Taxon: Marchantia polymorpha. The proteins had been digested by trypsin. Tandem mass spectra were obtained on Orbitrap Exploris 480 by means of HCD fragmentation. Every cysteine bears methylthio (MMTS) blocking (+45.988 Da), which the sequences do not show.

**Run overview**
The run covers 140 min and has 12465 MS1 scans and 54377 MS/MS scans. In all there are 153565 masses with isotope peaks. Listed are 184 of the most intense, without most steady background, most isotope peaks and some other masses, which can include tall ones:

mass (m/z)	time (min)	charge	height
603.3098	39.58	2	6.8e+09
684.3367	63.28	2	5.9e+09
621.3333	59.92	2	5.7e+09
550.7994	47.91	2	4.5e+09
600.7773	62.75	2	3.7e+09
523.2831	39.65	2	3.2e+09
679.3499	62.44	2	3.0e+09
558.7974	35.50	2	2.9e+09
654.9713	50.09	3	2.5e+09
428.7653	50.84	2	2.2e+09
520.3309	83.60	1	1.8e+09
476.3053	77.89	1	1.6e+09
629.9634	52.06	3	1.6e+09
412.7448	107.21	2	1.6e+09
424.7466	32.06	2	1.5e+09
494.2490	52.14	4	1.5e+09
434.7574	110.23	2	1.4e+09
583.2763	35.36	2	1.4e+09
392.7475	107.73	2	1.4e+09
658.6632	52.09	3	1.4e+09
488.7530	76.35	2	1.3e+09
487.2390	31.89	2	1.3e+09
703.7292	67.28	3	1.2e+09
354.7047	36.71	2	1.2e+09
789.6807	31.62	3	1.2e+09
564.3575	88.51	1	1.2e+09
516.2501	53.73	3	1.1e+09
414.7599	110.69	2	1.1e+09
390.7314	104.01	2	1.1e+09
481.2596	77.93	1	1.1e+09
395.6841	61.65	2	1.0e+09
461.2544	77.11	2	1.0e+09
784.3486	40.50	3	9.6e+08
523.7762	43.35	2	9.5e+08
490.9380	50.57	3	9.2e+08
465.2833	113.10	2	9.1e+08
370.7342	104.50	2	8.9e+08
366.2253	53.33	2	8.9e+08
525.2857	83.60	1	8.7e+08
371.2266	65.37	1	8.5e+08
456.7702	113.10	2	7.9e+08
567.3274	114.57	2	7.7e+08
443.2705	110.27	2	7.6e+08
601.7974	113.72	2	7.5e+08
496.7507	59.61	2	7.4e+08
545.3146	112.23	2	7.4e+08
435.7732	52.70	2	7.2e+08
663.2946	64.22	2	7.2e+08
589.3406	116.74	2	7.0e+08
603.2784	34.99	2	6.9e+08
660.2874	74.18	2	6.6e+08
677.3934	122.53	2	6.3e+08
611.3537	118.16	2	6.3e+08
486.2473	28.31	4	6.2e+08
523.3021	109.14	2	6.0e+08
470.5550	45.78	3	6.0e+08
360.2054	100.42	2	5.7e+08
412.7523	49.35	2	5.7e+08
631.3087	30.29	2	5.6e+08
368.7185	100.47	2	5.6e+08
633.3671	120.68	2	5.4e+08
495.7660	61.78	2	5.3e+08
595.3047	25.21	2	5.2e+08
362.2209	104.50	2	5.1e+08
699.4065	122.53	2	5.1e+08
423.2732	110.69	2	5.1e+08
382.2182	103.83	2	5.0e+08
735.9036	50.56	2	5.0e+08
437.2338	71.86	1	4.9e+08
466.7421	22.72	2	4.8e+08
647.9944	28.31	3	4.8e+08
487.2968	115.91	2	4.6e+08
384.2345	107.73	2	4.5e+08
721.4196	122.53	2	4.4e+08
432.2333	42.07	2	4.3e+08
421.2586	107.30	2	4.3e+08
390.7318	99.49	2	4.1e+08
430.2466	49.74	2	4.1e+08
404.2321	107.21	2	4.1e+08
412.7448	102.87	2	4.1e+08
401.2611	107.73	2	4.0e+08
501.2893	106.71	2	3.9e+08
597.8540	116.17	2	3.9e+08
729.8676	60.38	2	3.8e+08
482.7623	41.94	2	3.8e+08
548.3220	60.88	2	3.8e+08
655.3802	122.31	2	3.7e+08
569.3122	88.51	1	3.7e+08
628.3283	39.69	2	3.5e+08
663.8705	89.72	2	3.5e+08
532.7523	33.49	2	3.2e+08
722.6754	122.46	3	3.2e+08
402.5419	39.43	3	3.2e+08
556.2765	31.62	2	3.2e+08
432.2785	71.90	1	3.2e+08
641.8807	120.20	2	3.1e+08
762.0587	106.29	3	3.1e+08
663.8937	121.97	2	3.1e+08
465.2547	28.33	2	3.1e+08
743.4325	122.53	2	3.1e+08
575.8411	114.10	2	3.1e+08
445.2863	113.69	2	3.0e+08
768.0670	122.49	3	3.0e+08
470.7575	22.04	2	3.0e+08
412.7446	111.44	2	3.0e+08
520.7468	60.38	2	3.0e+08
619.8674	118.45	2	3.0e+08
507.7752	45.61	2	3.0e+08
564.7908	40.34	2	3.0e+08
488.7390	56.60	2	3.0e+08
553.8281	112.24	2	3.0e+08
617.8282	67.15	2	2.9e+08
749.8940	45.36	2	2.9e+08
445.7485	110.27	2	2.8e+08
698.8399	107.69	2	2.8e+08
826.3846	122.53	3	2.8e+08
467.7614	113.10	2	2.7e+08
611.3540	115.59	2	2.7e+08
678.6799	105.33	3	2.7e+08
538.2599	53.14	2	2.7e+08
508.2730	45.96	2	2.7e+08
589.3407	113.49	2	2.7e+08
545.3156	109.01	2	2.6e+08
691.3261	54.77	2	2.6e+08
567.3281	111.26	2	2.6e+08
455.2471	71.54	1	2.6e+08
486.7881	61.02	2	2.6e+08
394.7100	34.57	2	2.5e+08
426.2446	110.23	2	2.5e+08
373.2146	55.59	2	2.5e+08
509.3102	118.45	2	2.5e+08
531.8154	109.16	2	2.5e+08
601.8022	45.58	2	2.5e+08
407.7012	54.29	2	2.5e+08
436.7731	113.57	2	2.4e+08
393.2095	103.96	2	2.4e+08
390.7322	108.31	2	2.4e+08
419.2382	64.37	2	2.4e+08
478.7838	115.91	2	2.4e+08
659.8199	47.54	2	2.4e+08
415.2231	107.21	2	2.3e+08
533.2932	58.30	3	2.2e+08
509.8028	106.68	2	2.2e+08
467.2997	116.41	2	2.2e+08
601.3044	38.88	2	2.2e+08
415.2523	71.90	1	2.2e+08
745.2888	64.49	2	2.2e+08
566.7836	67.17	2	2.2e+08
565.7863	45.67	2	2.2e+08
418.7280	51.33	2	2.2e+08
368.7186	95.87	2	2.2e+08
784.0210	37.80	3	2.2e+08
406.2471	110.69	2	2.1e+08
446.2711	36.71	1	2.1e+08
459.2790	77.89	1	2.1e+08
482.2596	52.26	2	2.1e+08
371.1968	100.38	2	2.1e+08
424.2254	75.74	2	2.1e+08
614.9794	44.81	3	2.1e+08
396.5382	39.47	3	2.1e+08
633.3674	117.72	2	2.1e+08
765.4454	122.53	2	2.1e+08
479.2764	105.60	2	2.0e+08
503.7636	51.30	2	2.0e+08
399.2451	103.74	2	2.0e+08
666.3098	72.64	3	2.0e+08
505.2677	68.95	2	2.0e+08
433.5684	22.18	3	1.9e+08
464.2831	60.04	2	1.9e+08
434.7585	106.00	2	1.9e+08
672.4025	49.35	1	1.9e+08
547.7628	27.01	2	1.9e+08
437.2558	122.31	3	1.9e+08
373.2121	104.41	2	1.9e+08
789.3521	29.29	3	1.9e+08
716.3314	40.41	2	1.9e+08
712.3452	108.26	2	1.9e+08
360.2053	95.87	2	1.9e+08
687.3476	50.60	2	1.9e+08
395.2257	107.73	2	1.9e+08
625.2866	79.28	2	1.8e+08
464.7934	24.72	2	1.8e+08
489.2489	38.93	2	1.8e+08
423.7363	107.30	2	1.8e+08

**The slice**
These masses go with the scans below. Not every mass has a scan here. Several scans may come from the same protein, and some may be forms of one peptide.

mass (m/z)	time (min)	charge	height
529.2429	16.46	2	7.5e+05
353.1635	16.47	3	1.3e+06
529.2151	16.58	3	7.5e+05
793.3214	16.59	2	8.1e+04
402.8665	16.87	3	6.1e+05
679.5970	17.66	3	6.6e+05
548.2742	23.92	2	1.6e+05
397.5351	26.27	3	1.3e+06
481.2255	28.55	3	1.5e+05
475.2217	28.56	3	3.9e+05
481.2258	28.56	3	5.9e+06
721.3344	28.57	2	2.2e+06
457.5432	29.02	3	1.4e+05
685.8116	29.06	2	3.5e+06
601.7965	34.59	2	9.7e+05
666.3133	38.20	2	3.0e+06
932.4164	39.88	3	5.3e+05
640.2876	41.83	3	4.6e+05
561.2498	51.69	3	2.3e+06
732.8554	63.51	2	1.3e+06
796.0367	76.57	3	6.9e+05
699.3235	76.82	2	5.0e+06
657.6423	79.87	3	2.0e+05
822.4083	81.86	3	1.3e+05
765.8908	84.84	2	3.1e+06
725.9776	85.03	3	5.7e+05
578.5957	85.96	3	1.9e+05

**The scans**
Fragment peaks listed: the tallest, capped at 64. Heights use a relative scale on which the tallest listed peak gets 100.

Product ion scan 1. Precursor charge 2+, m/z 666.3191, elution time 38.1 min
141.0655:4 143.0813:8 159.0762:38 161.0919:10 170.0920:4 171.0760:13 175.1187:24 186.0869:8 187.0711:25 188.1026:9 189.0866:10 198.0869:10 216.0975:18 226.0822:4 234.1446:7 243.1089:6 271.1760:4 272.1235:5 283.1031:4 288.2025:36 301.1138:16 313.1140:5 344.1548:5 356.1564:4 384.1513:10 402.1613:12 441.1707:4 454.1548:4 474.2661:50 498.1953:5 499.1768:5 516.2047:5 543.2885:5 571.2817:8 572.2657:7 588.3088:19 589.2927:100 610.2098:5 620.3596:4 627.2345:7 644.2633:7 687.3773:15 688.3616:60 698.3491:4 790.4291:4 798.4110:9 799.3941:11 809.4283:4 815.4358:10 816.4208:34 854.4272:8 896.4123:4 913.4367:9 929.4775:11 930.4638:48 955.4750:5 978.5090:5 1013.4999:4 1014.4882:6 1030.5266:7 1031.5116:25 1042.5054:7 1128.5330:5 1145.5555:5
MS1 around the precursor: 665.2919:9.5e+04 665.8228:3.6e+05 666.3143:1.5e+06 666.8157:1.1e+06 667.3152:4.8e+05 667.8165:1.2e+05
Annotation: 589.2927 = y5+, 688.3616 = y6+, 474.2661 = y4+, 930.4638 = y8+, 159.0762 = a2+, 288.2025 = y2+, 816.4208 = y7+, 1031.5116 = y9+, 187.0711 = b2+, 175.1187 = y1+, 216.0975 = int. NT, 301.1138 = b3+, 402.1613 = b4+, 799.3941 = y7-NH3+, 198.0869 = int. NT-H2O, 384.1513 = b4-H2O+, 913.4367 = y8-NH3+, 188.1026 = int. NT-CO, 798.4110 = y7-H2O+, 186.0869 = int. AN, 571.2817 = y5-H2O+, 627.2345 = b6-NH3+, 572.2657 = y5-NH3+, 644.2633 = b6+, 1014.4882 = y9-NH3+, 243.1089 = int. NQ, 272.1235 = int. VN[Deamidated]G, 516.2047 = b5+, 498.1953 = b5-H2O+, 1145.5555 = y10+, 499.1768 = b5-NH3+, 1128.5330 = y10-NH3+, 344.1548 = int. TNQ, 283.1031 = b3-H2O+, 1013.4999 = y9-H2O+, 271.1760 = y2-NH3+
Proposed peptides:
#1 DANTNQVN[Deamidated]GEIR: 0.90
Source protein: Uncharacterized protein (AXG93_938s1040, A0A176VRJ9)

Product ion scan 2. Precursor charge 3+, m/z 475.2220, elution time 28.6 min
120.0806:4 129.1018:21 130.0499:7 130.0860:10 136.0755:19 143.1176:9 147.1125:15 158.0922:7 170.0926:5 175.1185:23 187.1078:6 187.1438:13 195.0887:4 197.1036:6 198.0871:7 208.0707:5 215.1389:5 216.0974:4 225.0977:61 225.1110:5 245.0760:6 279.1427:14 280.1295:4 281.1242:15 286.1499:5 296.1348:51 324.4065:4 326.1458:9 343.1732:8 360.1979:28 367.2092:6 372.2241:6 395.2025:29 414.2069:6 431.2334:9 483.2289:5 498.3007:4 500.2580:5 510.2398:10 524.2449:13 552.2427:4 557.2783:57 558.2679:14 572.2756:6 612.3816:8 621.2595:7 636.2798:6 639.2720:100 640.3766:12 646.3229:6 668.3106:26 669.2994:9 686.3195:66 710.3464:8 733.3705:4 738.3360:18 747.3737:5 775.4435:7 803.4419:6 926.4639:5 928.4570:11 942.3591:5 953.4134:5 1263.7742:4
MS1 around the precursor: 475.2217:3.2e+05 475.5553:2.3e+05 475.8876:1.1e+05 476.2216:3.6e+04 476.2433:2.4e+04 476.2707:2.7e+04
Annotation: 639.2720 = b6+, 686.3195 = y7+, 225.0977 = b2+, 557.2783 = y6+, 296.1348 = b3+, 395.2025 = b4+, 360.1979 = y3+, 668.3106 = y7-H2O+, 175.1185 = y1+, 738.3360 = b7+, 279.1427 = y6++, 524.2449 = b5+, 669.2994 = y7-NH3+, 326.1458 = int. S[Dehydrated]AGQ, 431.2334 = y4+, 343.1732 = y3-NH3+, 710.3464 = a7+, 158.0922 = y1-NH3+, 621.2595 = b6-H2O+, 198.0871 = int. GS[Dehydrated]A, 245.0760 = int. ED, 414.2069 = y4-NH3+, 197.1036 = a2+, 367.2092 = a4+, 483.2289 = y5-NH3+, 500.2580 = y5+, 286.1499 = y2-NH3+, 552.2427 = b12-H2O++
Proposed peptides:
#1 SHAVEDVEGS[Dehydrated]AGQR: 0.90
Source protein: Uncharacterized protein (AXG93_938s1040, A0A176VRJ9)

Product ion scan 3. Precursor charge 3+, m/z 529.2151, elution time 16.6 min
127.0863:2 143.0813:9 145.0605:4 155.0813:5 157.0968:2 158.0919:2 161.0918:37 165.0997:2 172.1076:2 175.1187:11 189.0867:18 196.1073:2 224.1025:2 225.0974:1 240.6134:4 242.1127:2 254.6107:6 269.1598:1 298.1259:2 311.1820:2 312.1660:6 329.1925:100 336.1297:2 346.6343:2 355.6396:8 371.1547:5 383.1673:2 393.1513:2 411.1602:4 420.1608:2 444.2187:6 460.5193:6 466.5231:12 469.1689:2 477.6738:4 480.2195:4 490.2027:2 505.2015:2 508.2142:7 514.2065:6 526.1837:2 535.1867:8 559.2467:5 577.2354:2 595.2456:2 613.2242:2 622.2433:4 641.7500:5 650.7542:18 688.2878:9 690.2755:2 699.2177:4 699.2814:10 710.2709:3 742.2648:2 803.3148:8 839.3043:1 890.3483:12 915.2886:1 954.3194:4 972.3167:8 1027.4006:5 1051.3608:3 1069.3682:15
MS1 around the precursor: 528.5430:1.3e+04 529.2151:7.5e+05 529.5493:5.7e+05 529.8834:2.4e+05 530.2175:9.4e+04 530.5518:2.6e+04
Annotation: 329.1925 = y3+, 161.0918 = a2+, 650.7542 = y12++, 189.0867 = b2+, 466.5231 = y13+++, 890.3483 = y8+, 175.1187 = y1+, 699.2814 = y13++, 688.2878 = y6+, 803.3148 = y7+, 508.2142 = int. PGSEH, 444.2187 = y4+, 312.1660 = y3-NH3+, 514.2065 = b10++, 155.0813 = int. PG, 371.1547 = int. PGSE, 1027.4006 = b10+, 641.7500 = y12-H2O++, 145.0605 = int. GS, 411.1602 = int. GSEH, 622.2433 = y11++, 127.0863 = int. PG-CO, 165.0997 = y3++, 242.1127 = int. SPG, 311.1820 = y3-H2O+, 224.1025 = int. SPG-H2O, 595.2456 = int. PGSEHS, 690.2755 = y13-H2O++, 469.1689 = int. EHSD, 158.0919 = y1-NH3+, 225.0974 = int. HS
Proposed peptides:
#1 TSPGSEHSDEDDPGR: 0.99
Source protein: Uncharacterized protein (AXG93_938s1040, A0A176VRJ9)

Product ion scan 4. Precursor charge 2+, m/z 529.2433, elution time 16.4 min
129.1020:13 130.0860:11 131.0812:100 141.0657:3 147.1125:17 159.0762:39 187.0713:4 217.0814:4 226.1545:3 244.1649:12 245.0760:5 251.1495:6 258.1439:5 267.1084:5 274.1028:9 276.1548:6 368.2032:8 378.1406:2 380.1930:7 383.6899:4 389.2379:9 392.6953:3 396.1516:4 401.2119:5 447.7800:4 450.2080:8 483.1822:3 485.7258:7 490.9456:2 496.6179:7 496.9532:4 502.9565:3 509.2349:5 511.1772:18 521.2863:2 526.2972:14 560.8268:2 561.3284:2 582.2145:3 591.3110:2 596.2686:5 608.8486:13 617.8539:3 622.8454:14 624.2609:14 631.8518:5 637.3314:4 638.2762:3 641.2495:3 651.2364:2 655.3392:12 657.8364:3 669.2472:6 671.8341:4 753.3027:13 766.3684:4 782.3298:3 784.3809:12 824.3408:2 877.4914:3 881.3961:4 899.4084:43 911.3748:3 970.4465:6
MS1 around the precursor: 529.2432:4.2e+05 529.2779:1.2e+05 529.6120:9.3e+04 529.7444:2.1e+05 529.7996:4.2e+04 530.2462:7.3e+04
Annotation: 131.0812 = a2+, 899.4084 = y7+, 159.0762 = b2+, 511.1772 = int. DEEH, 147.1125 = y1+, 526.2972 = y4+, 129.1020 = y1-H2O+, 784.3809 = y6+, 655.3392 = y5+, 130.0860 = y1-NH3+, 274.1028 = b3+, 389.2379 = y3+, 450.2080 = y7++, 380.1930 = int. EHL, 485.7258 = y8++, 970.4465 = y8+, 669.2472 = b6+, 276.1548 = y2+, 251.1495 = int. HL, 245.0760 = int. DE, 267.1084 = int. EH, 258.1439 = y2-H2O+, 509.2349 = int. EEHL, 766.3684 = y6-H2O+, 637.3314 = y5-H2O+, 217.0814 = int. DE-CO, 396.1516 = int. EEH, 187.0713 = int. AD, 881.3961 = y7-H2O+, 383.6899 = y6-H2O++, 641.2495 = a6+, 782.3298 = b7+, 141.0657 = b2-H2O+, 911.3748 = b8+, 392.6953 = y6++, 378.1406 = int. EEH-H2O, 651.2364 = b6-H2O+
Proposed peptides:
#1 SADEEHLEK: 0.99
Source protein: Uncharacterized protein (AXG93_938s1040, A0A176VRJ9)

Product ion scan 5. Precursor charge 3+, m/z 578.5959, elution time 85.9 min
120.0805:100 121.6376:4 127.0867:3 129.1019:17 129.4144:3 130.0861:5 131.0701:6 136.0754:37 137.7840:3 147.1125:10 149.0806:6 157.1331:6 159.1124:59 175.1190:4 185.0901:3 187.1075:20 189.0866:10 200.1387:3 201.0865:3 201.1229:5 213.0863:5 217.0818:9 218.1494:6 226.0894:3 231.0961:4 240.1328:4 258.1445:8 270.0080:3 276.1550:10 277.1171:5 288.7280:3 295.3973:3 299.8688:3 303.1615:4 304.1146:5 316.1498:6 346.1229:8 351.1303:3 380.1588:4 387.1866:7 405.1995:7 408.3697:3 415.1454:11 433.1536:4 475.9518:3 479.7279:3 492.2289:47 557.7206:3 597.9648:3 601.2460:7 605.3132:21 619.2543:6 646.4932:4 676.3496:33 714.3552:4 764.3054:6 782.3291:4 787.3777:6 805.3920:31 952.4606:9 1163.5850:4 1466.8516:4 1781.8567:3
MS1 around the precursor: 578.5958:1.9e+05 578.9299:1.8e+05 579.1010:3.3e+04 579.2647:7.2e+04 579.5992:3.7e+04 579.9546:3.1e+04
Annotation: 120.0805 = imm. F, 159.1124 = a2+, 492.2289 = y4+, 136.0754 = imm. Y, 676.3496 = y6+, 805.3920 = y7+, 605.3132 = y5+, 187.1075 = b2+, 129.1019 = y1-H2O+, 147.1125 = y1+, 189.0866 = int. TS, 276.1550 = y2+, 217.0818 = int. SE, 952.4606 = y8+, 258.1445 = y2-H2O+, 346.1229 = int. SEE, 405.1995 = y3+, 601.2460 = b6-H2O+, 387.1866 = y3-H2O+, 787.3777 = y7-H2O+, 316.1498 = b3+, 619.2543 = b6+, 764.3054 = b7-H2O+, 201.1229 = int. IS, 130.0861 = y1-NH3+, 304.1146 = int. TSD, 213.0863 = int. ET-H2O, 277.1171 = int. FE, 433.1536 = int. ETSD, 231.0961 = int. ET, 303.1615 = y5++, 201.0865 = int. EA
Proposed peptides:
#1 SVETSDYFEAISEEK: 0.99
Source protein: Uncharacterized protein (AXG93_938s1040, A0A176VRJ9)

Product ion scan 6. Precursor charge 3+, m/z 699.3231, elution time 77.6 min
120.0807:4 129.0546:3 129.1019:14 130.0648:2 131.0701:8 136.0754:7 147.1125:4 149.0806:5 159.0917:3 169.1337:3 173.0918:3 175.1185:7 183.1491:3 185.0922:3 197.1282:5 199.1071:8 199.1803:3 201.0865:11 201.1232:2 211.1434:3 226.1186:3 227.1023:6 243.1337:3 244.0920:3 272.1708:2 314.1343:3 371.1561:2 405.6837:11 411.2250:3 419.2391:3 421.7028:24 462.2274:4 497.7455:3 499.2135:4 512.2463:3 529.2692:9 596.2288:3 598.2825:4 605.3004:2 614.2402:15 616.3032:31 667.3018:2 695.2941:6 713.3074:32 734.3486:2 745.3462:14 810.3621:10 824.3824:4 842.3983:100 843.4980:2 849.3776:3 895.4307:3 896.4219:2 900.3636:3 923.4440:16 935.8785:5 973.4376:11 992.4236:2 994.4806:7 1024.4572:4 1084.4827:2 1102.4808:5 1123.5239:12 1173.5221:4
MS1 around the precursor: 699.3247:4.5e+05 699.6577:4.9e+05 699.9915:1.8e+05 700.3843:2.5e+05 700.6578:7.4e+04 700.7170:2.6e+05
Annotation: 842.3983 = y7+, 713.3074 = b7+, 616.3032 = y5+, 421.7028 = y7++, 923.4440 = b9+, 614.2402 = int. PSADQD, 745.3462 = y6+, 1123.5239 = b11+, 201.0865 = int. AE, 973.4376 = y8+, 810.3621 = b8+, 529.2692 = y4+, 199.1071 = int. PE-CO, 175.1185 = y1+, 994.4806 = b10+, 227.1023 = int. PE, 695.2941 = b7-H2O+, 1102.4808 = y9+, 197.1282 = b2+, 598.2825 = b6+, 824.3824 = y7-H2O+, 1173.5221 = y10+, 499.2135 = int. PSADQ, 185.0922 = int. PS, 411.2250 = int. PLAE, 173.0918 = int. AE-CO, 183.1491 = int. PL-CO, 512.2463 = y4-NH3+, 211.1434 = int. PL, 314.1343 = int. PES, 169.1337 = a2+, 226.1186 = int. PQ, 244.0920 = int. DQ, 371.1561 = int. PSAD
Proposed peptides:
#1 VPSADQDPLAEMPESPQER: 0.98
Source protein: Uncharacterized protein (AXG93_938s1040, A0A176VRJ9)

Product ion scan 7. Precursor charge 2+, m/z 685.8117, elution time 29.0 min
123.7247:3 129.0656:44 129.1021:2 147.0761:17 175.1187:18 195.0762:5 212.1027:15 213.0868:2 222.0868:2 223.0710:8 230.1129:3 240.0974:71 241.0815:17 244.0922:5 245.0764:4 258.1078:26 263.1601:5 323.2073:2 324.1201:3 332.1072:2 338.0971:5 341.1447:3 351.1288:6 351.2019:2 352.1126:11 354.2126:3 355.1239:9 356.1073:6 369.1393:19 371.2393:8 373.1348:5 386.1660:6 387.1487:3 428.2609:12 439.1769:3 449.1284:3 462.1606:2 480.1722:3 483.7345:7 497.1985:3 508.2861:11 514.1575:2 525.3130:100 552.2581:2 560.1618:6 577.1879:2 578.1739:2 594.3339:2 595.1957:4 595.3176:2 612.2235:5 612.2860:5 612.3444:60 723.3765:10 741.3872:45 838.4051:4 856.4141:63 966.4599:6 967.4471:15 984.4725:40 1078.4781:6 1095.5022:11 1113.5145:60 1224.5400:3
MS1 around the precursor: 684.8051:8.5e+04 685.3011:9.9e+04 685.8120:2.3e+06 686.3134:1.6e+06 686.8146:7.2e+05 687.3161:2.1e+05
Annotation: 525.3130 = y5+, 240.0974 = b2-H2O+, 856.4141 = y8+, 1113.5145 = y10+, 612.3444 = y6+, 741.3872 = y7+, 984.4725 = y9+, 258.1078 = b2+, 369.1393 = b3-H2O+, 175.1187 = y1+, 241.0815 = b2-NH3+, 967.4471 = y9-NH3+, 428.2609 = y4+, 1095.5022 = y10-H2O+, 508.2861 = y5-NH3+, 723.3765 = y7-H2O+, 355.1239 = int. EQD-H2O, 371.2393 = y3+, 483.7345 = y9-H2O++, 386.1660 = int. QEQ, 966.4599 = y9-H2O+, 373.1348 = int. EQD, 612.2860 = y11-H2O++, 612.2235 = b5-H2O+, 244.0922 = int. QD, 838.4051 = y8-H2O+, 245.0764 = int. DE, 1224.5400 = y11-NH3+, 230.1129 = a2+, 497.1985 = b4-H2O+, 387.1487 = b3+, 354.2126 = y3-NH3+, 594.3339 = y6-H2O+, 332.1072 = int. DES, 595.3176 = y6-NH3+, 351.2019 = int. PGPV
Proposed peptides:
#1 EQEQDESPGPVR: 0.99
Source protein: Uncharacterized protein (AXG93_938s1040, A0A176VRJ9)

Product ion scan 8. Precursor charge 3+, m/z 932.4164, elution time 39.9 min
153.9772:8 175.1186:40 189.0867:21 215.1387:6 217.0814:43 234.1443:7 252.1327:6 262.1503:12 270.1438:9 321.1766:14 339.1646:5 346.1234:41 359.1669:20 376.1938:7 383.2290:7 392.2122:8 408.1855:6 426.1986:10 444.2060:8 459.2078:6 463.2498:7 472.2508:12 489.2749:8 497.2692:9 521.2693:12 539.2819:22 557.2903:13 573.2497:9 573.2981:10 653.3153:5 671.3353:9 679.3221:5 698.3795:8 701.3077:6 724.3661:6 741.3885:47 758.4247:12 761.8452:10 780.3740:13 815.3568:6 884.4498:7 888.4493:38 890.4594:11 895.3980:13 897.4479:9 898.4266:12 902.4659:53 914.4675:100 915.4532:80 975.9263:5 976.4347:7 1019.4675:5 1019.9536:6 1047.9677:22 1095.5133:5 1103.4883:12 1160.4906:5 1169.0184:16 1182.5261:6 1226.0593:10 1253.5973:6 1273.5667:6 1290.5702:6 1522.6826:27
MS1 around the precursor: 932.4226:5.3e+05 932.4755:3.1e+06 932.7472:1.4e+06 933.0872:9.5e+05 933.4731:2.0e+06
Annotation: 217.0814 = b2+, 346.1234 = b3+, 1522.6826 = y16+, 1047.9677 = y22++, 189.0867 = a2+, 1169.0184 = y24++, 321.1766 = y3+, 895.3980 = y9+, 780.3740 = y8+, 1103.4883 = y23-NH3++, 761.8452 = y16++, 573.2497 = b5+, 392.2122 = y4+, 234.1443 = y2+, 463.2498 = y5+, 459.2078 = b4+, 701.3077 = b6+, 1095.5133 = y11+, 679.3221 = y7+
Proposed peptides:
#1 SEELNQGSGPHHPGDASSLDTSEAASSK: 0.99
Source protein: Uncharacterized protein (AXG93_938s1040, A0A176VRJ9)

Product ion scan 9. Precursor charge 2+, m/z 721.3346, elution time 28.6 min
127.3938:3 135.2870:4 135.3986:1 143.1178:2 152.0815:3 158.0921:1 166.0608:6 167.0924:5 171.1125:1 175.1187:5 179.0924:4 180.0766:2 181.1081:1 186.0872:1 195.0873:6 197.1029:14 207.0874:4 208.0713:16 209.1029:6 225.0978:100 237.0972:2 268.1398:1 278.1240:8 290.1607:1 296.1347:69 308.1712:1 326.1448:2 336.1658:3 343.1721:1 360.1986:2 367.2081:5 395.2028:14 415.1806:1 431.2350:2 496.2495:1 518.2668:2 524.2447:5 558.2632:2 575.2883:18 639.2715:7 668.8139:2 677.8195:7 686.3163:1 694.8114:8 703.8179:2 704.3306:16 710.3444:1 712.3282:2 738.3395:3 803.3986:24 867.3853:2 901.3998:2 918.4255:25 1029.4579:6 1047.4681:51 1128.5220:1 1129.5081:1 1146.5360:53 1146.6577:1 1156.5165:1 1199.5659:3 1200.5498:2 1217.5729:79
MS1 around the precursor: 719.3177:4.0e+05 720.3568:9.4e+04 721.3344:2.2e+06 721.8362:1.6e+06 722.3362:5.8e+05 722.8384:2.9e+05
Against scan 2, the neutral mass is about 18.01 Da heavier. Shared peaks include scan 2's b3+, b4+, b5+, b6+, b7+, y1+, y3+ and y4+. Moved by the same mass: scan 2's y5+ to 518.2668, y6+ to 575.2883, y7+ to 704.3306.
Annotation: 225.0978 = b2+, 1217.5729 = y12+, 296.1347 = b3+, 1146.5360 = y11+, 1047.4681 = y10+, 918.4255 = y9+, 803.3986 = y8+, 575.2883 = y6+, 704.3306 = y7+, 197.1029 = a2+, 395.2028 = b4+, 278.1240 = b3-H2O+, 677.8195 = y13++, 639.2715 = b6+, 209.1029 = int. HA, 1029.4579 = y10-H2O+, 175.1187 = y1+, 367.2081 = a4+, 524.2447 = b5+, 207.0874 = b2-H2O+, 738.3395 = b7+, 1199.5659 = y12-H2O+, 1200.5498 = y12-NH3+, 431.2350 = y4+, 360.1986 = y3+, 558.2632 = y6-NH3+, 867.3853 = b8+, 668.8139 = y13-H2O++, 518.2668 = y5+, 901.3998 = y9-NH3+, 712.3282 = prec-H2O++, 143.1178 = int. AV-CO, 181.1081 = int. HA-CO, 686.3163 = y7-H2O+, 710.3444 = a7+, 496.2495 = a5+, 1128.5220 = y11-H2O+, 308.1712 = int. HAV, 343.1721 = y3-NH3+, 171.1125 = int. AV, 268.1398 = a3+, 415.1806 = int. AVED, 186.0872 = int. GQ, 1129.5081 = y11-NH3+, 158.0921 = y1-NH3+
Proposed peptides:
#1 SHAVEDVEGSAGQR: 0.99
Source protein: Uncharacterized protein (AXG93_938s1040, A0A176VRJ9)

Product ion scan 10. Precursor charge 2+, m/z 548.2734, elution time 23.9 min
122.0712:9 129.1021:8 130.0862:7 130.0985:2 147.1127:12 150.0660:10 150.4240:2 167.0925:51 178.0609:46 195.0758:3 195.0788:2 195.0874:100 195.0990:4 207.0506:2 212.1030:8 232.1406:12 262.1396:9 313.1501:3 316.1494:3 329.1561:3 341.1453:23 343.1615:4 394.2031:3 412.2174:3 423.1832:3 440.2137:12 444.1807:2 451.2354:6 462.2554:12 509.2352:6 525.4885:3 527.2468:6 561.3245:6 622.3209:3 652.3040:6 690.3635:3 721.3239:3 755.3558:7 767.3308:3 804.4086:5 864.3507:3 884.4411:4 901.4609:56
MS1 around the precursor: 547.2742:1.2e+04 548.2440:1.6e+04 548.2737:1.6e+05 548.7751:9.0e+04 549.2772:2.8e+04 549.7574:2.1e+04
Annotation: 195.0874 = b2+, 901.4609 = y8+, 167.0925 = a2+, 341.1453 = int. PNE, 440.2137 = int. PNEV, 147.1127 = y1+, 462.2554 = y4+, 262.1396 = y2+, 129.1021 = y1-H2O+, 212.1030 = int. PN, 130.0862 = y1-NH3+, 527.2468 = int. PNEVS, 561.3245 = y5+, 451.2354 = y8++, 804.4086 = y7+, 343.1615 = int. NEV, 884.4411 = y8-NH3+, 690.3635 = y6+, 721.3239 = b7+, 316.1494 = int. EVS
Proposed peptides:
#1 GHPNEVSLDK: 0.99
Source protein: Uncharacterized protein (AXG93_938s1040, A0A176VRJ9)

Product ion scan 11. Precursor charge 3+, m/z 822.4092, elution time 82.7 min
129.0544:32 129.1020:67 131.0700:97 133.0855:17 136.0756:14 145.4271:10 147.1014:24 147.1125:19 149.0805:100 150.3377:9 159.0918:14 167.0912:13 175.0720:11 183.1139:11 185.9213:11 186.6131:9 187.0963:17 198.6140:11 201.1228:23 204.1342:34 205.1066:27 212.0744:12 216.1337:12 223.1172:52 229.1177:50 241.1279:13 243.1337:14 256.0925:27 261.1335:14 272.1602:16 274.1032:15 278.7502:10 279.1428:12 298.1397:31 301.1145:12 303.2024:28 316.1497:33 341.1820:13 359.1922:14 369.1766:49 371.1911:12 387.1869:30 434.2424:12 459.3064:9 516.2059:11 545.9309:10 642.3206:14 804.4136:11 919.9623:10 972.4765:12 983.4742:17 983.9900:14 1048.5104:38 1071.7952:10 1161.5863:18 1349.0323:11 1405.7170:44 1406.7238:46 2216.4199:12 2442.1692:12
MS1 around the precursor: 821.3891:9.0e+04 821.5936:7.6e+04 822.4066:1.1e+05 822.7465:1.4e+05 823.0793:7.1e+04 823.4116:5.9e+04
Annotation: 129.1020 = y1-H2O+, 229.1177 = b2+, 369.1766 = b4-H2O+, 1406.7238 = y13+ iso1, 1405.7170 = y13+, 1048.5104 = y10+, 204.1342 = y2+, 316.1497 = b3+, 298.1397 = b3-H2O+, 387.1869 = b4+, 303.2024 = y3+, 256.0925 = int. DSA-H2O, 201.1228 = a2+, 147.1125 = y1+, 1161.5863 = y11+, 983.4742 = y18++, 272.1602 = int. SAI, 274.1032 = int. DSA, 359.1922 = a4+, 434.2424 = y4+
Proposed peptides:
#1 IDSAIEESSKPFISGQQDVMVGK: 0.99
Source protein: Uncharacterized protein (AXG93_938s1040, A0A176VRJ9)

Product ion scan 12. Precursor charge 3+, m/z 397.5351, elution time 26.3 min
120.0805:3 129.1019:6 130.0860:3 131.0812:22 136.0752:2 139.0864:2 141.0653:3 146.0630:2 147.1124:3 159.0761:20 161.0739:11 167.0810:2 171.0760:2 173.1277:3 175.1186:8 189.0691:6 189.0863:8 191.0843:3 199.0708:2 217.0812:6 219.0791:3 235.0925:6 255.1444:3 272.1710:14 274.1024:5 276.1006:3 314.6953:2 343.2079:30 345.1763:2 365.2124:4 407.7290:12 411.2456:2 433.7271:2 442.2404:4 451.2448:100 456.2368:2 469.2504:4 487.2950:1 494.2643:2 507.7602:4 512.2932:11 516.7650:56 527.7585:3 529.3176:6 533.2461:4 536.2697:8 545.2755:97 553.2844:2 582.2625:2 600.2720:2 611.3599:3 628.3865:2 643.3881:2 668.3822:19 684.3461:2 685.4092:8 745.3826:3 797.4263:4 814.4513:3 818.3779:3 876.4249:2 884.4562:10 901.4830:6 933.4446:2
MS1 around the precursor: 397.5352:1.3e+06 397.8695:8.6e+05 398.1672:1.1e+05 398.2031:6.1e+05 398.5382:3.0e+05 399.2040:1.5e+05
Annotation: 451.2448 = y8++, 545.2755 = y10++, 516.7650 = y9++, 343.2079 = y6++, 131.0812 = a2+, 159.0761 = b2+, 668.3822 = y6-NH3+, 272.1710 = y2+, 407.7290 = y7++, 161.0739 = int. GM-CO, 512.2932 = y4-NH3+, 884.4562 = y8-NH3+, 189.0863 = int. SE-CO, 685.4092 = y6+, 175.1186 = y1+, 536.2697 = y10-H2O++, 189.0691 = int. GM, 529.3176 = y4+, 901.4830 = y8+, 217.0812 = int. SE, 274.1024 = int. SEG, 797.4263 = y7-NH3+, 507.7602 = y9-H2O++, 442.2404 = y8-H2O++, 219.0791 = int. MS, 611.3599 = y5-NH3+, 191.0843 = int. MS-CO, 141.0653 = b2-H2O+, 276.1006 = int. GMS, 814.4513 = y7+, 255.1444 = y2-NH3+, 411.2456 = y3-NH3+, 628.3865 = y5+, 314.6953 = y5++, 199.0708 = int. SE-H2O
Proposed peptides:
#1 TGMSEGVTRPR: 0.99
Source protein: Uncharacterized protein (AXG93_938s1040, A0A176VRJ9)

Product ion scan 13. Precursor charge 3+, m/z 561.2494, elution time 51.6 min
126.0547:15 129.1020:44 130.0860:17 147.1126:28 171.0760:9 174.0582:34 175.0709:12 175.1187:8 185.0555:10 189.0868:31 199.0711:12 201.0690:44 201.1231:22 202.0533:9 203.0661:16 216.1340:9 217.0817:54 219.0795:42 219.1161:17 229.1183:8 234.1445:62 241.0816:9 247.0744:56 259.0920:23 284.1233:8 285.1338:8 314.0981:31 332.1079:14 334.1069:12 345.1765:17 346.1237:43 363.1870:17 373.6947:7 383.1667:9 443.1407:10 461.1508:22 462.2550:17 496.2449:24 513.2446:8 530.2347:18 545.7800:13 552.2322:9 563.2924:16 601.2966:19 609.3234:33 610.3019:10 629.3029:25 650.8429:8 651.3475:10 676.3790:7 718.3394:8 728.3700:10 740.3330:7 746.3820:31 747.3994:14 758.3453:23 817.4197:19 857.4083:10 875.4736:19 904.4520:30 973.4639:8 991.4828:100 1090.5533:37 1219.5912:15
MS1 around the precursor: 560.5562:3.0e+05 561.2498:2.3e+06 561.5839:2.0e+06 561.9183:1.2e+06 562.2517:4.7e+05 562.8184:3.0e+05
Annotation: 991.4828 = y9+, 234.1445 = y2+, 247.0744 = b2+, 217.0817 = int. SE, 129.1020 = y1-H2O+, 346.1237 = int. SEE, 219.0795 = a2+, 1090.5533 = y10+, 609.3234 = y5+, 314.0981 = int. DSE-H2O, 189.0868 = int. SE-CO, 746.3820 = y6+, 904.4520 = y8+, 147.1126 = y1+, 496.2449 = y9++, 259.0920 = int. EE, 461.1508 = int. DSEE, 201.1231 = int. EV-CO, 601.2966 = y11-H2O++, 817.4197 = y7+, 345.1765 = y3-H2O+, 363.1870 = y3+, 462.2550 = y4+, 130.0860 = y1-NH3+, 203.0661 = int. DS, 1219.5912 = y11+, 332.1079 = int. DSE, 545.7800 = y10++, 199.0711 = int. SE-H2O, 175.0709 = int. SS, 334.1069 = b3+, 185.0555 = int. DS-H2O, 728.3700 = y6-H2O+, 610.3019 = y11++, 383.1667 = int. SSAH, 216.1340 = y2-H2O+, 241.0816 = int. EE-H2O, 229.1183 = int. EV, 513.2446 = int. HFVE, 973.4639 = y9-H2O+, 285.1338 = int. HF, 718.3394 = y13++, 373.6947 = y6++
Proposed peptides:
#1 MDSEEVSSAHFVESK: 0.99
Source protein: Uncharacterized protein (AXG93_938s1040, A0A176VRJ9)

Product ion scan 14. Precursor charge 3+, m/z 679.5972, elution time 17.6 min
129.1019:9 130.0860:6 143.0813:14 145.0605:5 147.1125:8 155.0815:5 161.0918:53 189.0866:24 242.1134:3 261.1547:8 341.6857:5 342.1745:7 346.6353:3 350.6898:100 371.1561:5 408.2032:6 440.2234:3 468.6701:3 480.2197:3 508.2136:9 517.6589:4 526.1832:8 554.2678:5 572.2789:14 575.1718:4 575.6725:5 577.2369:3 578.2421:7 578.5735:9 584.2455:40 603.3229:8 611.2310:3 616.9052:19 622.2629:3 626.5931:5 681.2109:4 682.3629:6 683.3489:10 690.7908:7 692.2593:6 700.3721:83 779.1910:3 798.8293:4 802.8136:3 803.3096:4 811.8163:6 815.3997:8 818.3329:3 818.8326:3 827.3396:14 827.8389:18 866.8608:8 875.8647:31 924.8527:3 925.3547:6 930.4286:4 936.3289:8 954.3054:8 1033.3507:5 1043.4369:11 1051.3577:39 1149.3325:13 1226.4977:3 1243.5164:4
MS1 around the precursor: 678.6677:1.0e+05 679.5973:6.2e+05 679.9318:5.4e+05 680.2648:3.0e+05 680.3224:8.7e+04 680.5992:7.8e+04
Relative to scan 3, the neutral mass is about 451.15 Da heavier. Shared peaks include scan 3's b2+. Moved by the same mass, divided by the ion's charge: scan 3's y13++ to 924.8527 (y16++ here), y13+++ to 616.9052 (y16+++ here).
Annotation: 350.6898 = y6++, 700.3721 = y6+, 161.0918 = a2+, 875.8647 = y16-H3PO4++, 189.0866 = b2+, 616.9052 = y16+++, 827.8389 = y15-H3PO4++ iso1, 827.3396 = y15-H3PO4++, 683.3489 = y6-NH3+, 508.2136 = int. PGSEH, 129.1019 = y1-H2O+, 147.1125 = y1+, 815.3997 = y7+, 261.1547 = y2+, 603.3229 = y5+, 342.1745 = y6-NH3++, 690.7908 = y12-H3PO4++, 682.3629 = y6-H2O+, 925.3547 = y16++ iso1, 130.0860 = y1-NH3+, 408.2032 = y7++, 145.0605 = int. GS, 341.6857 = y6-H2O++, 554.2678 = int. PGREN, 371.1561 = int. PGSE, 155.0815 = int. PG, 798.8293 = y14-H3PO4++, 1243.5164 = y11-H3PO4+, 930.4286 = y8+, 242.1134 = int. SPG, 924.8527 = y16++, 440.2234 = int. PGRE, 622.2629 = y11-H3PO4++
Proposed peptides:
#1 TSPGSEHS[Phospho]DEDDPGRENK: 0.95
Source protein: Uncharacterized protein (AXG93_938s1040, A0A176VRJ9)

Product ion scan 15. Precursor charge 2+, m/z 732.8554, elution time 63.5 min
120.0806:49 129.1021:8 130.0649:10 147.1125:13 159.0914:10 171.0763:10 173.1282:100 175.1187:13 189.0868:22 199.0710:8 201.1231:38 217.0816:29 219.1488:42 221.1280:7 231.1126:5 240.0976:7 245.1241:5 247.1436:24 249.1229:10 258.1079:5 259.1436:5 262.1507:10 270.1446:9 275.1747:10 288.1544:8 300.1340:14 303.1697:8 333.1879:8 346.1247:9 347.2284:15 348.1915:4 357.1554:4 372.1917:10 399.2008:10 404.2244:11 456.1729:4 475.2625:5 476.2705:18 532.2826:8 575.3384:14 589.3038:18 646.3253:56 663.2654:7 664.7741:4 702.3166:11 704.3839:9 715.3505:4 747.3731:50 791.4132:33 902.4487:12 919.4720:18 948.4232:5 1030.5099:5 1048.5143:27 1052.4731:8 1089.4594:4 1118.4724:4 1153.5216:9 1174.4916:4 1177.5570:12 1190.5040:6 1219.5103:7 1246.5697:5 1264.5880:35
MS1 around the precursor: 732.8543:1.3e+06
Annotation: 173.1282 = a2+, 201.1231 = b2+, 1264.5880 = y11+, 791.4132 = y7+, 1048.5143 = y9+, 476.2705 = y4+, 919.4720 = y8+, 347.2284 = y3+, 575.3384 = y5+, 147.1125 = y1+, 1177.5570 = y10+, 902.4487 = y8-NH3+, 704.3839 = y6+, 346.1247 = int. SEE, 270.1446 = b3-H2O+, 288.1544 = b3+, 129.1021 = y1-H2O+, 1030.5099 = y9-H2O+, 1246.5697 = y11-H2O+
Proposed peptides:
#1 SLSEEQSEVESLK: 0.99
Source protein: Uncharacterized protein (AXG93_938s1040, A0A176VRJ9)

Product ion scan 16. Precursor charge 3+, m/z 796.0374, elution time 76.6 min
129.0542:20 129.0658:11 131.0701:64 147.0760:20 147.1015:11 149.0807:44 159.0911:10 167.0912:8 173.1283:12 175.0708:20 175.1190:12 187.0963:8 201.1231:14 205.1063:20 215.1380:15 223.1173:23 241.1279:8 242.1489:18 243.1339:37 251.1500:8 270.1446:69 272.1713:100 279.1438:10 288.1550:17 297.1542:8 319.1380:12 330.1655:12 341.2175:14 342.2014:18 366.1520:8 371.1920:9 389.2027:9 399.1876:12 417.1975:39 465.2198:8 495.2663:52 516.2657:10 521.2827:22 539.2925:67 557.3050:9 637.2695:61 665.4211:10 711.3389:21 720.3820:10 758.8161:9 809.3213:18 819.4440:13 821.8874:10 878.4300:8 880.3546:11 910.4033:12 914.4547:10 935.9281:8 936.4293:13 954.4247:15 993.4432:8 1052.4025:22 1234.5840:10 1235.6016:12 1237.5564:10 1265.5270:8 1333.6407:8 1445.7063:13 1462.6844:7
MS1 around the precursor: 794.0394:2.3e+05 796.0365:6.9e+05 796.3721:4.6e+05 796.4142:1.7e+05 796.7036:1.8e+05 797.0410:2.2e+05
Annotation: 272.1713 = y2+, 270.1446 = b3-H2O+, 539.2925 = y5-H3PO4+, 637.2695 = y5+, 417.1975 = b4+, 243.1339 = int. LE, 1052.4025 = y9+, 711.3389 = y7-H3PO4+, 147.0760 = a2+, 175.0708 = b2+, 809.3213 = y7+, 242.1489 = int. LQ, 342.2014 = int. LEV, 288.1550 = b3+, 215.1380 = int. LE-CO, 954.4247 = y9-H3PO4+, 341.2175 = int. VLQ, 201.1231 = int. SL, 936.4293 = y16++ iso1, 330.1655 = int. SLE, 175.1190 = y1+, 173.1283 = int. SL-CO, 319.1380 = y5++, 399.1876 = b4-H2O+, 516.2657 = b5+, 758.8161 = y13++, 389.2027 = a4+, 251.1500 = int. IH, 935.9281 = y16++, 366.1520 = int. HNN, 465.2198 = int. HNNV
Proposed peptides:
#1 SSLEVLQIHNNVNEGDPTS[Phospho]PR: 0.95
Source protein: Uncharacterized protein (AXG93_938s1040, A0A176VRJ9)

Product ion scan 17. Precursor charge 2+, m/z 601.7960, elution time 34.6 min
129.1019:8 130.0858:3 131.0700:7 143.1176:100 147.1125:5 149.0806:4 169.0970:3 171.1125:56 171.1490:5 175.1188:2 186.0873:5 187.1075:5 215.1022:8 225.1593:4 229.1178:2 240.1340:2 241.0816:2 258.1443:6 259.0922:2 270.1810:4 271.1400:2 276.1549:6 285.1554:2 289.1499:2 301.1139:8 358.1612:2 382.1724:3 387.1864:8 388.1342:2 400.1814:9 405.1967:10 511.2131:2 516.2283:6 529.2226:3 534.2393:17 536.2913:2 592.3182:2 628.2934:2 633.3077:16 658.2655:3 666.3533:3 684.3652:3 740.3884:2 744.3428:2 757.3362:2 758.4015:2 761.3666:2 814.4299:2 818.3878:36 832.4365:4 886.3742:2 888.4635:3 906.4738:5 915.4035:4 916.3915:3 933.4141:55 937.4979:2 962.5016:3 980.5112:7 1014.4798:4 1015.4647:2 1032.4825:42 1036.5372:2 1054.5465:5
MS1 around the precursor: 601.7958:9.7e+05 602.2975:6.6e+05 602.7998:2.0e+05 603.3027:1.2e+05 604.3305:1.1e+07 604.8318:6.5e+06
Annotation: 143.1176 = a2+, 171.1125 = b2+, 933.4141 = y8+, 1032.4825 = y9+, 818.3878 = y7+, 534.2393 = y4+, 633.3077 = y5+, 405.1967 = y3+, 400.1814 = int. VDGQ, 129.1019 = y1-H2O+, 301.1139 = int. DGQ, 215.1022 = int. VD, 387.1864 = y3-H2O+, 276.1549 = y2+, 516.2283 = y4-H2O+, 258.1443 = y2-H2O+, 147.1125 = y1+, 187.1075 = int. VD-CO, 186.0873 = int. GQ, 915.4035 = y8-H2O+, 270.1810 = b3+, 1014.4798 = y9-H2O+, 916.3915 = y8-NH3+, 130.0858 = y1-NH3+, 259.0922 = int. EE, 229.1178 = int. VE, 285.1554 = int. GQV, 761.3666 = y6+, 358.1612 = int. VEE, 744.3428 = y6-NH3+, 241.0816 = int. EE-H2O, 388.1342 = int. EEE, 1015.4647 = y9-NH3+
Proposed peptides:
#1 AVVDGQVEEEK: 0.99
Source protein: Uncharacterized protein (AXG93_938s1040, A0A176VRJ9)

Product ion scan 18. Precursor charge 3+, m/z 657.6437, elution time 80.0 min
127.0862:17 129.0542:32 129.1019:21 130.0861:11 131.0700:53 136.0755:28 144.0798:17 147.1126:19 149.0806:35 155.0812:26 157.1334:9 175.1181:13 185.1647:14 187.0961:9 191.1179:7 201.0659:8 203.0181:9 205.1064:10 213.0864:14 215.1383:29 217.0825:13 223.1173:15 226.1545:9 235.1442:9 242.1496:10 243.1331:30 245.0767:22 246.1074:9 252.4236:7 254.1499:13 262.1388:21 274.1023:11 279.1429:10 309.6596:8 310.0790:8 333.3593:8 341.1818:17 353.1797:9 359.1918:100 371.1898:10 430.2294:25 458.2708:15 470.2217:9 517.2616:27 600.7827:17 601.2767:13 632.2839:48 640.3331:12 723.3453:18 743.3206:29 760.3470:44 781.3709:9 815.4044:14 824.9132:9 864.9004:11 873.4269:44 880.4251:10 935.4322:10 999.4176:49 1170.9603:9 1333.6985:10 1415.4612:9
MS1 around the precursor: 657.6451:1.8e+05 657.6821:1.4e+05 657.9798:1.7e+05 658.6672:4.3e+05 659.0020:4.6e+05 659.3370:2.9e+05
Annotation: 359.1918 = y3+, 999.4176 = b10+, 632.2839 = y6+, 873.4269 = y8+, 760.3470 = y7+, 743.3206 = y7-NH3+, 517.2616 = y5+, 155.0812 = b2+, 430.2294 = y4+, 245.0767 = int. DE, 262.1388 = y2+, 129.1019 = y1-H2O+, 147.1126 = y1+, 341.1818 = b4+, 127.0862 = a2+, 213.0864 = int. PD, 217.0825 = int. SE, 254.1499 = b3+, 640.3331 = b7+, 130.0861 = y1-NH3+, 274.1023 = int. SEG, 242.1496 = int. LQ, 470.2217 = b5+, 226.1545 = a3+
Proposed peptides:
#1 GPVSEGLDEDVLQDSAPDK: 0.99
Source protein: Uncharacterized protein (AXG93_938s1040, A0A176VRJ9)

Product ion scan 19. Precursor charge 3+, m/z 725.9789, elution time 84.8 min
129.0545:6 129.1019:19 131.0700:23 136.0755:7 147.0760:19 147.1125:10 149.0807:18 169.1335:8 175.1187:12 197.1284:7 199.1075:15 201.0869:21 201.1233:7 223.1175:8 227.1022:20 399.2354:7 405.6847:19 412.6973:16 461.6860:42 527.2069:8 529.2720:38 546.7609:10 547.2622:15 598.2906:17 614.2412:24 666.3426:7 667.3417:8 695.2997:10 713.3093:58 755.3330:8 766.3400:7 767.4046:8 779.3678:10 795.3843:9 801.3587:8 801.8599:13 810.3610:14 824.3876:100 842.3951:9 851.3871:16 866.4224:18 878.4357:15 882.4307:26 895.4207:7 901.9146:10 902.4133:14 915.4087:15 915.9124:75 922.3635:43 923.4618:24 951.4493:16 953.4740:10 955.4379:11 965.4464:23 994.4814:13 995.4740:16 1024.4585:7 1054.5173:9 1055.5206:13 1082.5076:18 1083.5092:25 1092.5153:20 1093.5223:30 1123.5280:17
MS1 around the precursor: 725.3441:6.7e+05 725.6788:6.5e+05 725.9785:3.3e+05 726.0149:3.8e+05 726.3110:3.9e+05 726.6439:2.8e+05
Against scan 6, the neutral mass is about 79.97 Da heavier. The peaks in common include that scan's b2+, b7+, b8+, b10+, b11+, y1+ and y4+. Moved by the same mass, divided by the ion's charge: that scan's y7+ to 922.3635, y7++ to 461.6860.
Annotation: 824.3876 = y7-H3PO4+, 713.3093 = b7+, 922.3635 = y7+, 461.6860 = y7++, 529.2720 = y4+, 614.2412 = int. PSADQD, 1123.5280 = b11+, 412.6973 = y7-H3PO4++, 810.3610 = b8+, 994.4814 = b10+, 175.1187 = y1+, 955.4379 = y8-H3PO4+, 695.2997 = b7-H2O+, 169.1335 = a2+, 527.2069 = y8++, 197.1284 = b2+
Proposed peptides:
#1 VPSADQDPLAEMPES[Phospho]PQER: 0.95
Source protein: Uncharacterized protein (AXG93_938s1040, A0A176VRJ9)

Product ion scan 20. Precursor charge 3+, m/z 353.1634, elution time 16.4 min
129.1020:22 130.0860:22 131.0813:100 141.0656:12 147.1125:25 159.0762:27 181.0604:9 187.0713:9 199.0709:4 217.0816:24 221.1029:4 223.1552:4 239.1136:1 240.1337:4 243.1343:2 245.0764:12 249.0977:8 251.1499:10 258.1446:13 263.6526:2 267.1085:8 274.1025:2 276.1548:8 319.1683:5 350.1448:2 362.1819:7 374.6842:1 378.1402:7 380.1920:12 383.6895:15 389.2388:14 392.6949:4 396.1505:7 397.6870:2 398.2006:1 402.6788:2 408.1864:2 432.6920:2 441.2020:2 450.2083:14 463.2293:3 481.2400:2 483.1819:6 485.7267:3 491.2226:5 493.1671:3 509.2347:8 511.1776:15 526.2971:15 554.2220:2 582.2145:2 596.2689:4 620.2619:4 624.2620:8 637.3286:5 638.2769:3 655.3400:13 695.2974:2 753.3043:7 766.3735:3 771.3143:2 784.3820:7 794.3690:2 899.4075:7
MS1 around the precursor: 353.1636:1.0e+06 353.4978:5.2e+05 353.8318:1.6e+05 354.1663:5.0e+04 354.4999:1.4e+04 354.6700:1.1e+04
The same neutral mass as scan 4, in a different charge state and at about the same time. The peaks in common include scan 4's y3+, y4+, y5+, y6+, y6++, y7+, y7++ and y8++.
Annotation: 131.0813 = a2+, 159.0762 = b2+, 147.1125 = y1+, 217.0816 = int. DE-CO, 129.1020 = y1-H2O+, 130.0860 = y1-NH3+, 526.2971 = y4+, 383.6895 = y6-H2O++, 511.1776 = int. DEEH, 450.2083 = y7++, 389.2388 = y3+, 655.3400 = y5+, 258.1446 = y2-H2O+, 380.1920 = int. EHL, 141.0656 = b2-H2O+, 245.0764 = int. DE, 251.1499 = int. HL, 187.0713 = int. AD, 276.1548 = y2+, 249.0977 = int. EH-H2O, 267.1085 = int. EH, 509.2347 = int. EEHL, 784.3820 = y6+, 378.1402 = int. EEH-H2O, 396.1505 = int. EEH, 362.1819 = int. EHL-H2O, 899.4075 = y7+, 319.1683 = y5-H2O++, 637.3286 = y5-H2O+, 223.1552 = int. HL-CO, 392.6949 = y6++, 766.3735 = y6-H2O+, 485.7267 = y8++, 263.6526 = y4++, 441.2020 = y7-H2O++, 274.1025 = b3+, 243.1343 = int. LE, 239.1136 = int. EH-CO
Proposed peptides:
#1 SADEEHLEK: 0.99
Source protein: Uncharacterized protein (AXG93_938s1040, A0A176VRJ9)

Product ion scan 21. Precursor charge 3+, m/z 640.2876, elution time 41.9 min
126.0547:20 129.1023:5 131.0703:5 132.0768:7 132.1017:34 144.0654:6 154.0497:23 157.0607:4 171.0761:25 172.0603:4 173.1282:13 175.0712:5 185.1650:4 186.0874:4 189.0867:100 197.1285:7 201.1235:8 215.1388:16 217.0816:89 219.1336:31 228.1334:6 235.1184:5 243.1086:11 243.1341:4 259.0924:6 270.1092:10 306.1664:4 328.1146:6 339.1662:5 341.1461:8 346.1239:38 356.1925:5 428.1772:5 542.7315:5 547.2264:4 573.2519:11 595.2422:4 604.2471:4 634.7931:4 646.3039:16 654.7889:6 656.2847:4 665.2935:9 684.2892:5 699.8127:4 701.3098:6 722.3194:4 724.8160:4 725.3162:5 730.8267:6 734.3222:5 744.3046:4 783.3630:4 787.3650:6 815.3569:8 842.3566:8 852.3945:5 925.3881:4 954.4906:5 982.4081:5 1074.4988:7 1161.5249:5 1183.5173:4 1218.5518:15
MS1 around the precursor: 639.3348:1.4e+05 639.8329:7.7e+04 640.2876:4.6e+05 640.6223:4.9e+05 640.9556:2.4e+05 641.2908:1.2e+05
Relative to scan 8, the neutral mass is about 876.39 Da lighter. The peaks in common include that scan's b2+, b3+, b5+ and b6+. Moved by the same mass, divided by the ion's charge: that scan's y11+ to 219.1336 (y2+ here), y16+ to 646.3039 (y7+ here), y24++ to 730.8267 (y15++ here).
Annotation: 189.0867 = a2+, 217.0816 = b2+, 346.1239 = b3+, 132.1017 = y1+, 219.1336 = y2+, 646.3039 = y7+, 215.1388 = int. EL-CO, 1218.5518 = y13+, 243.1086 = int. NQ, 573.2519 = b5+, 270.1092 = int. PGD, 665.2935 = y14-NH3++, 201.1235 = y2-H2O+, 341.1461 = int. PGDA, 842.3566 = b17-NH3++, 1074.4988 = y11+, 328.1146 = b3-H2O+, 787.3650 = y16++, 730.8267 = y15++, 701.3098 = b6+, 259.0924 = int. EE, 228.1334 = int. LN, 235.1184 = int. PH, 175.0712 = int. SS, 356.1925 = int. LNQ, 428.1772 = int. PGDAS, 982.4081 = b10-NH3+, 1161.5249 = y12+, 684.2892 = b6-NH3+, 306.1664 = y3+, 722.3194 = y15-NH3++, 783.3630 = y8+, 186.0874 = int. QG, 243.1341 = int. EL, 157.0607 = int. SS-H2O
Proposed peptides:
#1 SEELNQGSGPHHPGDASSL: 0.99
Source protein: Uncharacterized protein (AXG93_938s1040, A0A176VRJ9)

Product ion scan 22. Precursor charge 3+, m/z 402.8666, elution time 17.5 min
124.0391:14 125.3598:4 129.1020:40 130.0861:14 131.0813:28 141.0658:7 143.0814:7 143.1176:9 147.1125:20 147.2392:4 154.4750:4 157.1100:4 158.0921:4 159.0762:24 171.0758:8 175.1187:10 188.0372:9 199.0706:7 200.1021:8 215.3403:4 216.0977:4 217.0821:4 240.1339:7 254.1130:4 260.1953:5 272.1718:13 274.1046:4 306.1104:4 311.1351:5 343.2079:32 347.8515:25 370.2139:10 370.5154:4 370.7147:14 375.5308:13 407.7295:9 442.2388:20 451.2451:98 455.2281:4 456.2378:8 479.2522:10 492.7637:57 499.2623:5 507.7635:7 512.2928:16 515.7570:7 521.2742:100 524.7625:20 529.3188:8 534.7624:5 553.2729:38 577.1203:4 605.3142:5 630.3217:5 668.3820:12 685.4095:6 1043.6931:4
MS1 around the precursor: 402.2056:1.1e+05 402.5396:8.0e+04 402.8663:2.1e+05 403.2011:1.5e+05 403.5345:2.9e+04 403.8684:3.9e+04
Relative to scan 12, this peptide measures about 15.99 Da heavier. Shared peaks include scan 12's b2+, y1+, y2+, y4+, y6+, y6++, y7++ and y8++. Moved by the same mass, divided by the ion's charge: that scan's y9++ to 524.7625, y10++ to 553.2729.
Annotation: 521.2742 = y10-CH4SO++, 451.2451 = y8++, 492.7637 = y9-CH4SO++, 553.2729 = y10++, 343.2079 = y6++, 131.0813 = a2+, 159.0762 = b2+, 524.7625 = y9++, 442.2388 = y8-H2O++, 512.2928 = y4-NH3+, 272.1718 = y2+, 668.3820 = y6-NH3+, 175.1187 = y1+, 407.7295 = y7++, 529.3188 = y4+, 515.7570 = y9-H2O++, 141.0658 = b2-H2O+, 199.0706 = int. SE-H2O, 685.4095 = y6+, 158.0921 = y1-NH3+, 217.0821 = int. SE, 306.1104 = b3+, 274.1046 = int. SEG
Proposed peptides:
#1 TGM[Oxidation]SEGVTRPR: 0.99
Source protein: Uncharacterized protein (AXG93_938s1040, A0A176VRJ9)

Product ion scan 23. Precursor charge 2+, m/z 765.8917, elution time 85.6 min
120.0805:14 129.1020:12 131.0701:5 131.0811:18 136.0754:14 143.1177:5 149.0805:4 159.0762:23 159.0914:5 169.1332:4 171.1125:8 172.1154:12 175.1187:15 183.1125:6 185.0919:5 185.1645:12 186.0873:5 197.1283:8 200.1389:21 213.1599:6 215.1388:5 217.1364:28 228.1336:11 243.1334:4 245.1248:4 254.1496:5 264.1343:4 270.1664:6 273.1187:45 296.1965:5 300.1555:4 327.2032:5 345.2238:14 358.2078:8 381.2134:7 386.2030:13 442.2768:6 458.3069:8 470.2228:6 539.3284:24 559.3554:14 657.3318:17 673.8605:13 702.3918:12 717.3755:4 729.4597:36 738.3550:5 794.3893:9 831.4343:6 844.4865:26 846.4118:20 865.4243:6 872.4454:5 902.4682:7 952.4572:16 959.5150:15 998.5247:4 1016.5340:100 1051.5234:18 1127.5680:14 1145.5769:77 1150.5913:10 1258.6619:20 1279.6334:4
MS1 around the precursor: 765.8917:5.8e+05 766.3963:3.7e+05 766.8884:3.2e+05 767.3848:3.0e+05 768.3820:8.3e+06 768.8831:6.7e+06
Annotation: 1016.5340 = y10+, 1145.5769 = y11+, 273.1187 = b3+, 729.4597 = y7+, 844.4865 = y8+, 159.0762 = b2+, 200.1389 = int. NL-CO, 1258.6619 = y12+, 131.0811 = a2+, 959.5150 = y9+, 175.1187 = y1+, 559.3554 = y5+, 1127.5680 = y11-H2O+, 345.2238 = y3+, 386.2030 = b4+, 228.1336 = int. NL, 358.2078 = a4+, 458.3069 = y4+, 197.1283 = int. LT-H2O, 171.1125 = int. GL, 186.0873 = int. AN, 143.1177 = int. GL-CO, 215.1388 = int. LT, 243.1334 = int. LE, 245.1248 = a3+, 300.1555 = int. LEG, 998.5247 = y10-H2O+
Proposed peptides:
#1 SANLEGDDGLTLGLR: 0.99
Source protein: Uncharacterized protein (AXG93_938s1040, A0A176VRJ9)

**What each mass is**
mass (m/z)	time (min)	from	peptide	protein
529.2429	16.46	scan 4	SADEEHLEK	Uncharacterized protein (A0A176VRJ9)
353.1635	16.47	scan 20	SADEEHLEK	Uncharacterized protein (A0A176VRJ9)
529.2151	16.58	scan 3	TSPGSEHSDEDDPGR	Uncharacterized protein (A0A176VRJ9)
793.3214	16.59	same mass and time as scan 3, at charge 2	TSPGSEHSDEDDPGR	Uncharacterized protein (A0A176VRJ9)
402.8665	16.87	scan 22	TGM[Oxidation]SEGVTRPR	Uncharacterized protein (A0A176VRJ9)
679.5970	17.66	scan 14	TSPGSEHS[Phospho]DEDDPGRENK	Uncharacterized protein (A0A176VRJ9)
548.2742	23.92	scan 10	GHPNEVSLDK	Uncharacterized protein (A0A176VRJ9)
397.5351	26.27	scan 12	TGMSEGVTRPR	Uncharacterized protein (A0A176VRJ9)
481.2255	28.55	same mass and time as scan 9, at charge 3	SHAVEDVEGSAGQR	Uncharacterized protein (A0A176VRJ9)
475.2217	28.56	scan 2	SHAVEDVEGS[Dehydrated]AGQR	Uncharacterized protein (A0A176VRJ9)
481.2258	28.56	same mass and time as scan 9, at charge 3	SHAVEDVEGSAGQR	Uncharacterized protein (A0A176VRJ9)
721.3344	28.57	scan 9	SHAVEDVEGSAGQR	Uncharacterized protein (A0A176VRJ9)
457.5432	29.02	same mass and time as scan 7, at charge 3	EQEQDESPGPVR	Uncharacterized protein (A0A176VRJ9)
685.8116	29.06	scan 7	EQEQDESPGPVR	Uncharacterized protein (A0A176VRJ9)
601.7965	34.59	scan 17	AVVDGQVEEEK	Uncharacterized protein (A0A176VRJ9)
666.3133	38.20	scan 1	DANTNQVN[Deamidated]GEIR	Uncharacterized protein (A0A176VRJ9)
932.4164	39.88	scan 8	SEELNQGSGPHHPGDASSLDTSEAASSK	Uncharacterized protein (A0A176VRJ9)
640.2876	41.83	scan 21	SEELNQGSGPHHPGDASSL	Uncharacterized protein (A0A176VRJ9)
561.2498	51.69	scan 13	MDSEEVSSAHFVESK	Uncharacterized protein (A0A176VRJ9)
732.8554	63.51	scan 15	SLSEEQSEVESLK	Uncharacterized protein (A0A176VRJ9)
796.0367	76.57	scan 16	SSLEVLQIHNNVNEGDPTS[Phospho]PR	Uncharacterized protein (A0A176VRJ9)
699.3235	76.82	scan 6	VPSADQDPLAEMPESPQER	Uncharacterized protein (A0A176VRJ9)
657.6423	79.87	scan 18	GPVSEGLDEDVLQDSAPDK	Uncharacterized protein (A0A176VRJ9)
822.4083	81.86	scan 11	IDSAIEESSKPFISGQQDVMVGK	Uncharacterized protein (A0A176VRJ9)
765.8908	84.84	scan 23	SANLEGDDGLTLGLR	Uncharacterized protein (A0A176VRJ9)
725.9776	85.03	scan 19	VPSADQDPLAEMPES[Phospho]PQER	Uncharacterized protein (A0A176VRJ9)
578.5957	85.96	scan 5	SVETSDYFEAISEEK	Uncharacterized protein (A0A176VRJ9)

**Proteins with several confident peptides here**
- Scans 1, 2, 3, 4, 5, 6, 7, 8, 9, 10, 11, 12, 13, 14, 15, 16, 17, 18, 19, 20, 21, 22 and 23: 19 peptides of Uncharacterized protein (AXG93_938s1040, A0A176VRJ9). These scans cover residues 1632-1659, 1720-1749, 1765-1775, 1806-1828, 1841-1852, 1893-1904, 1919-1928, 1949-1969, 2013-2031, 2093-2103, 2128-2150, 2190-2207, 2280-2298, 2408-2422 and 2468-2480 of its 3161 residues.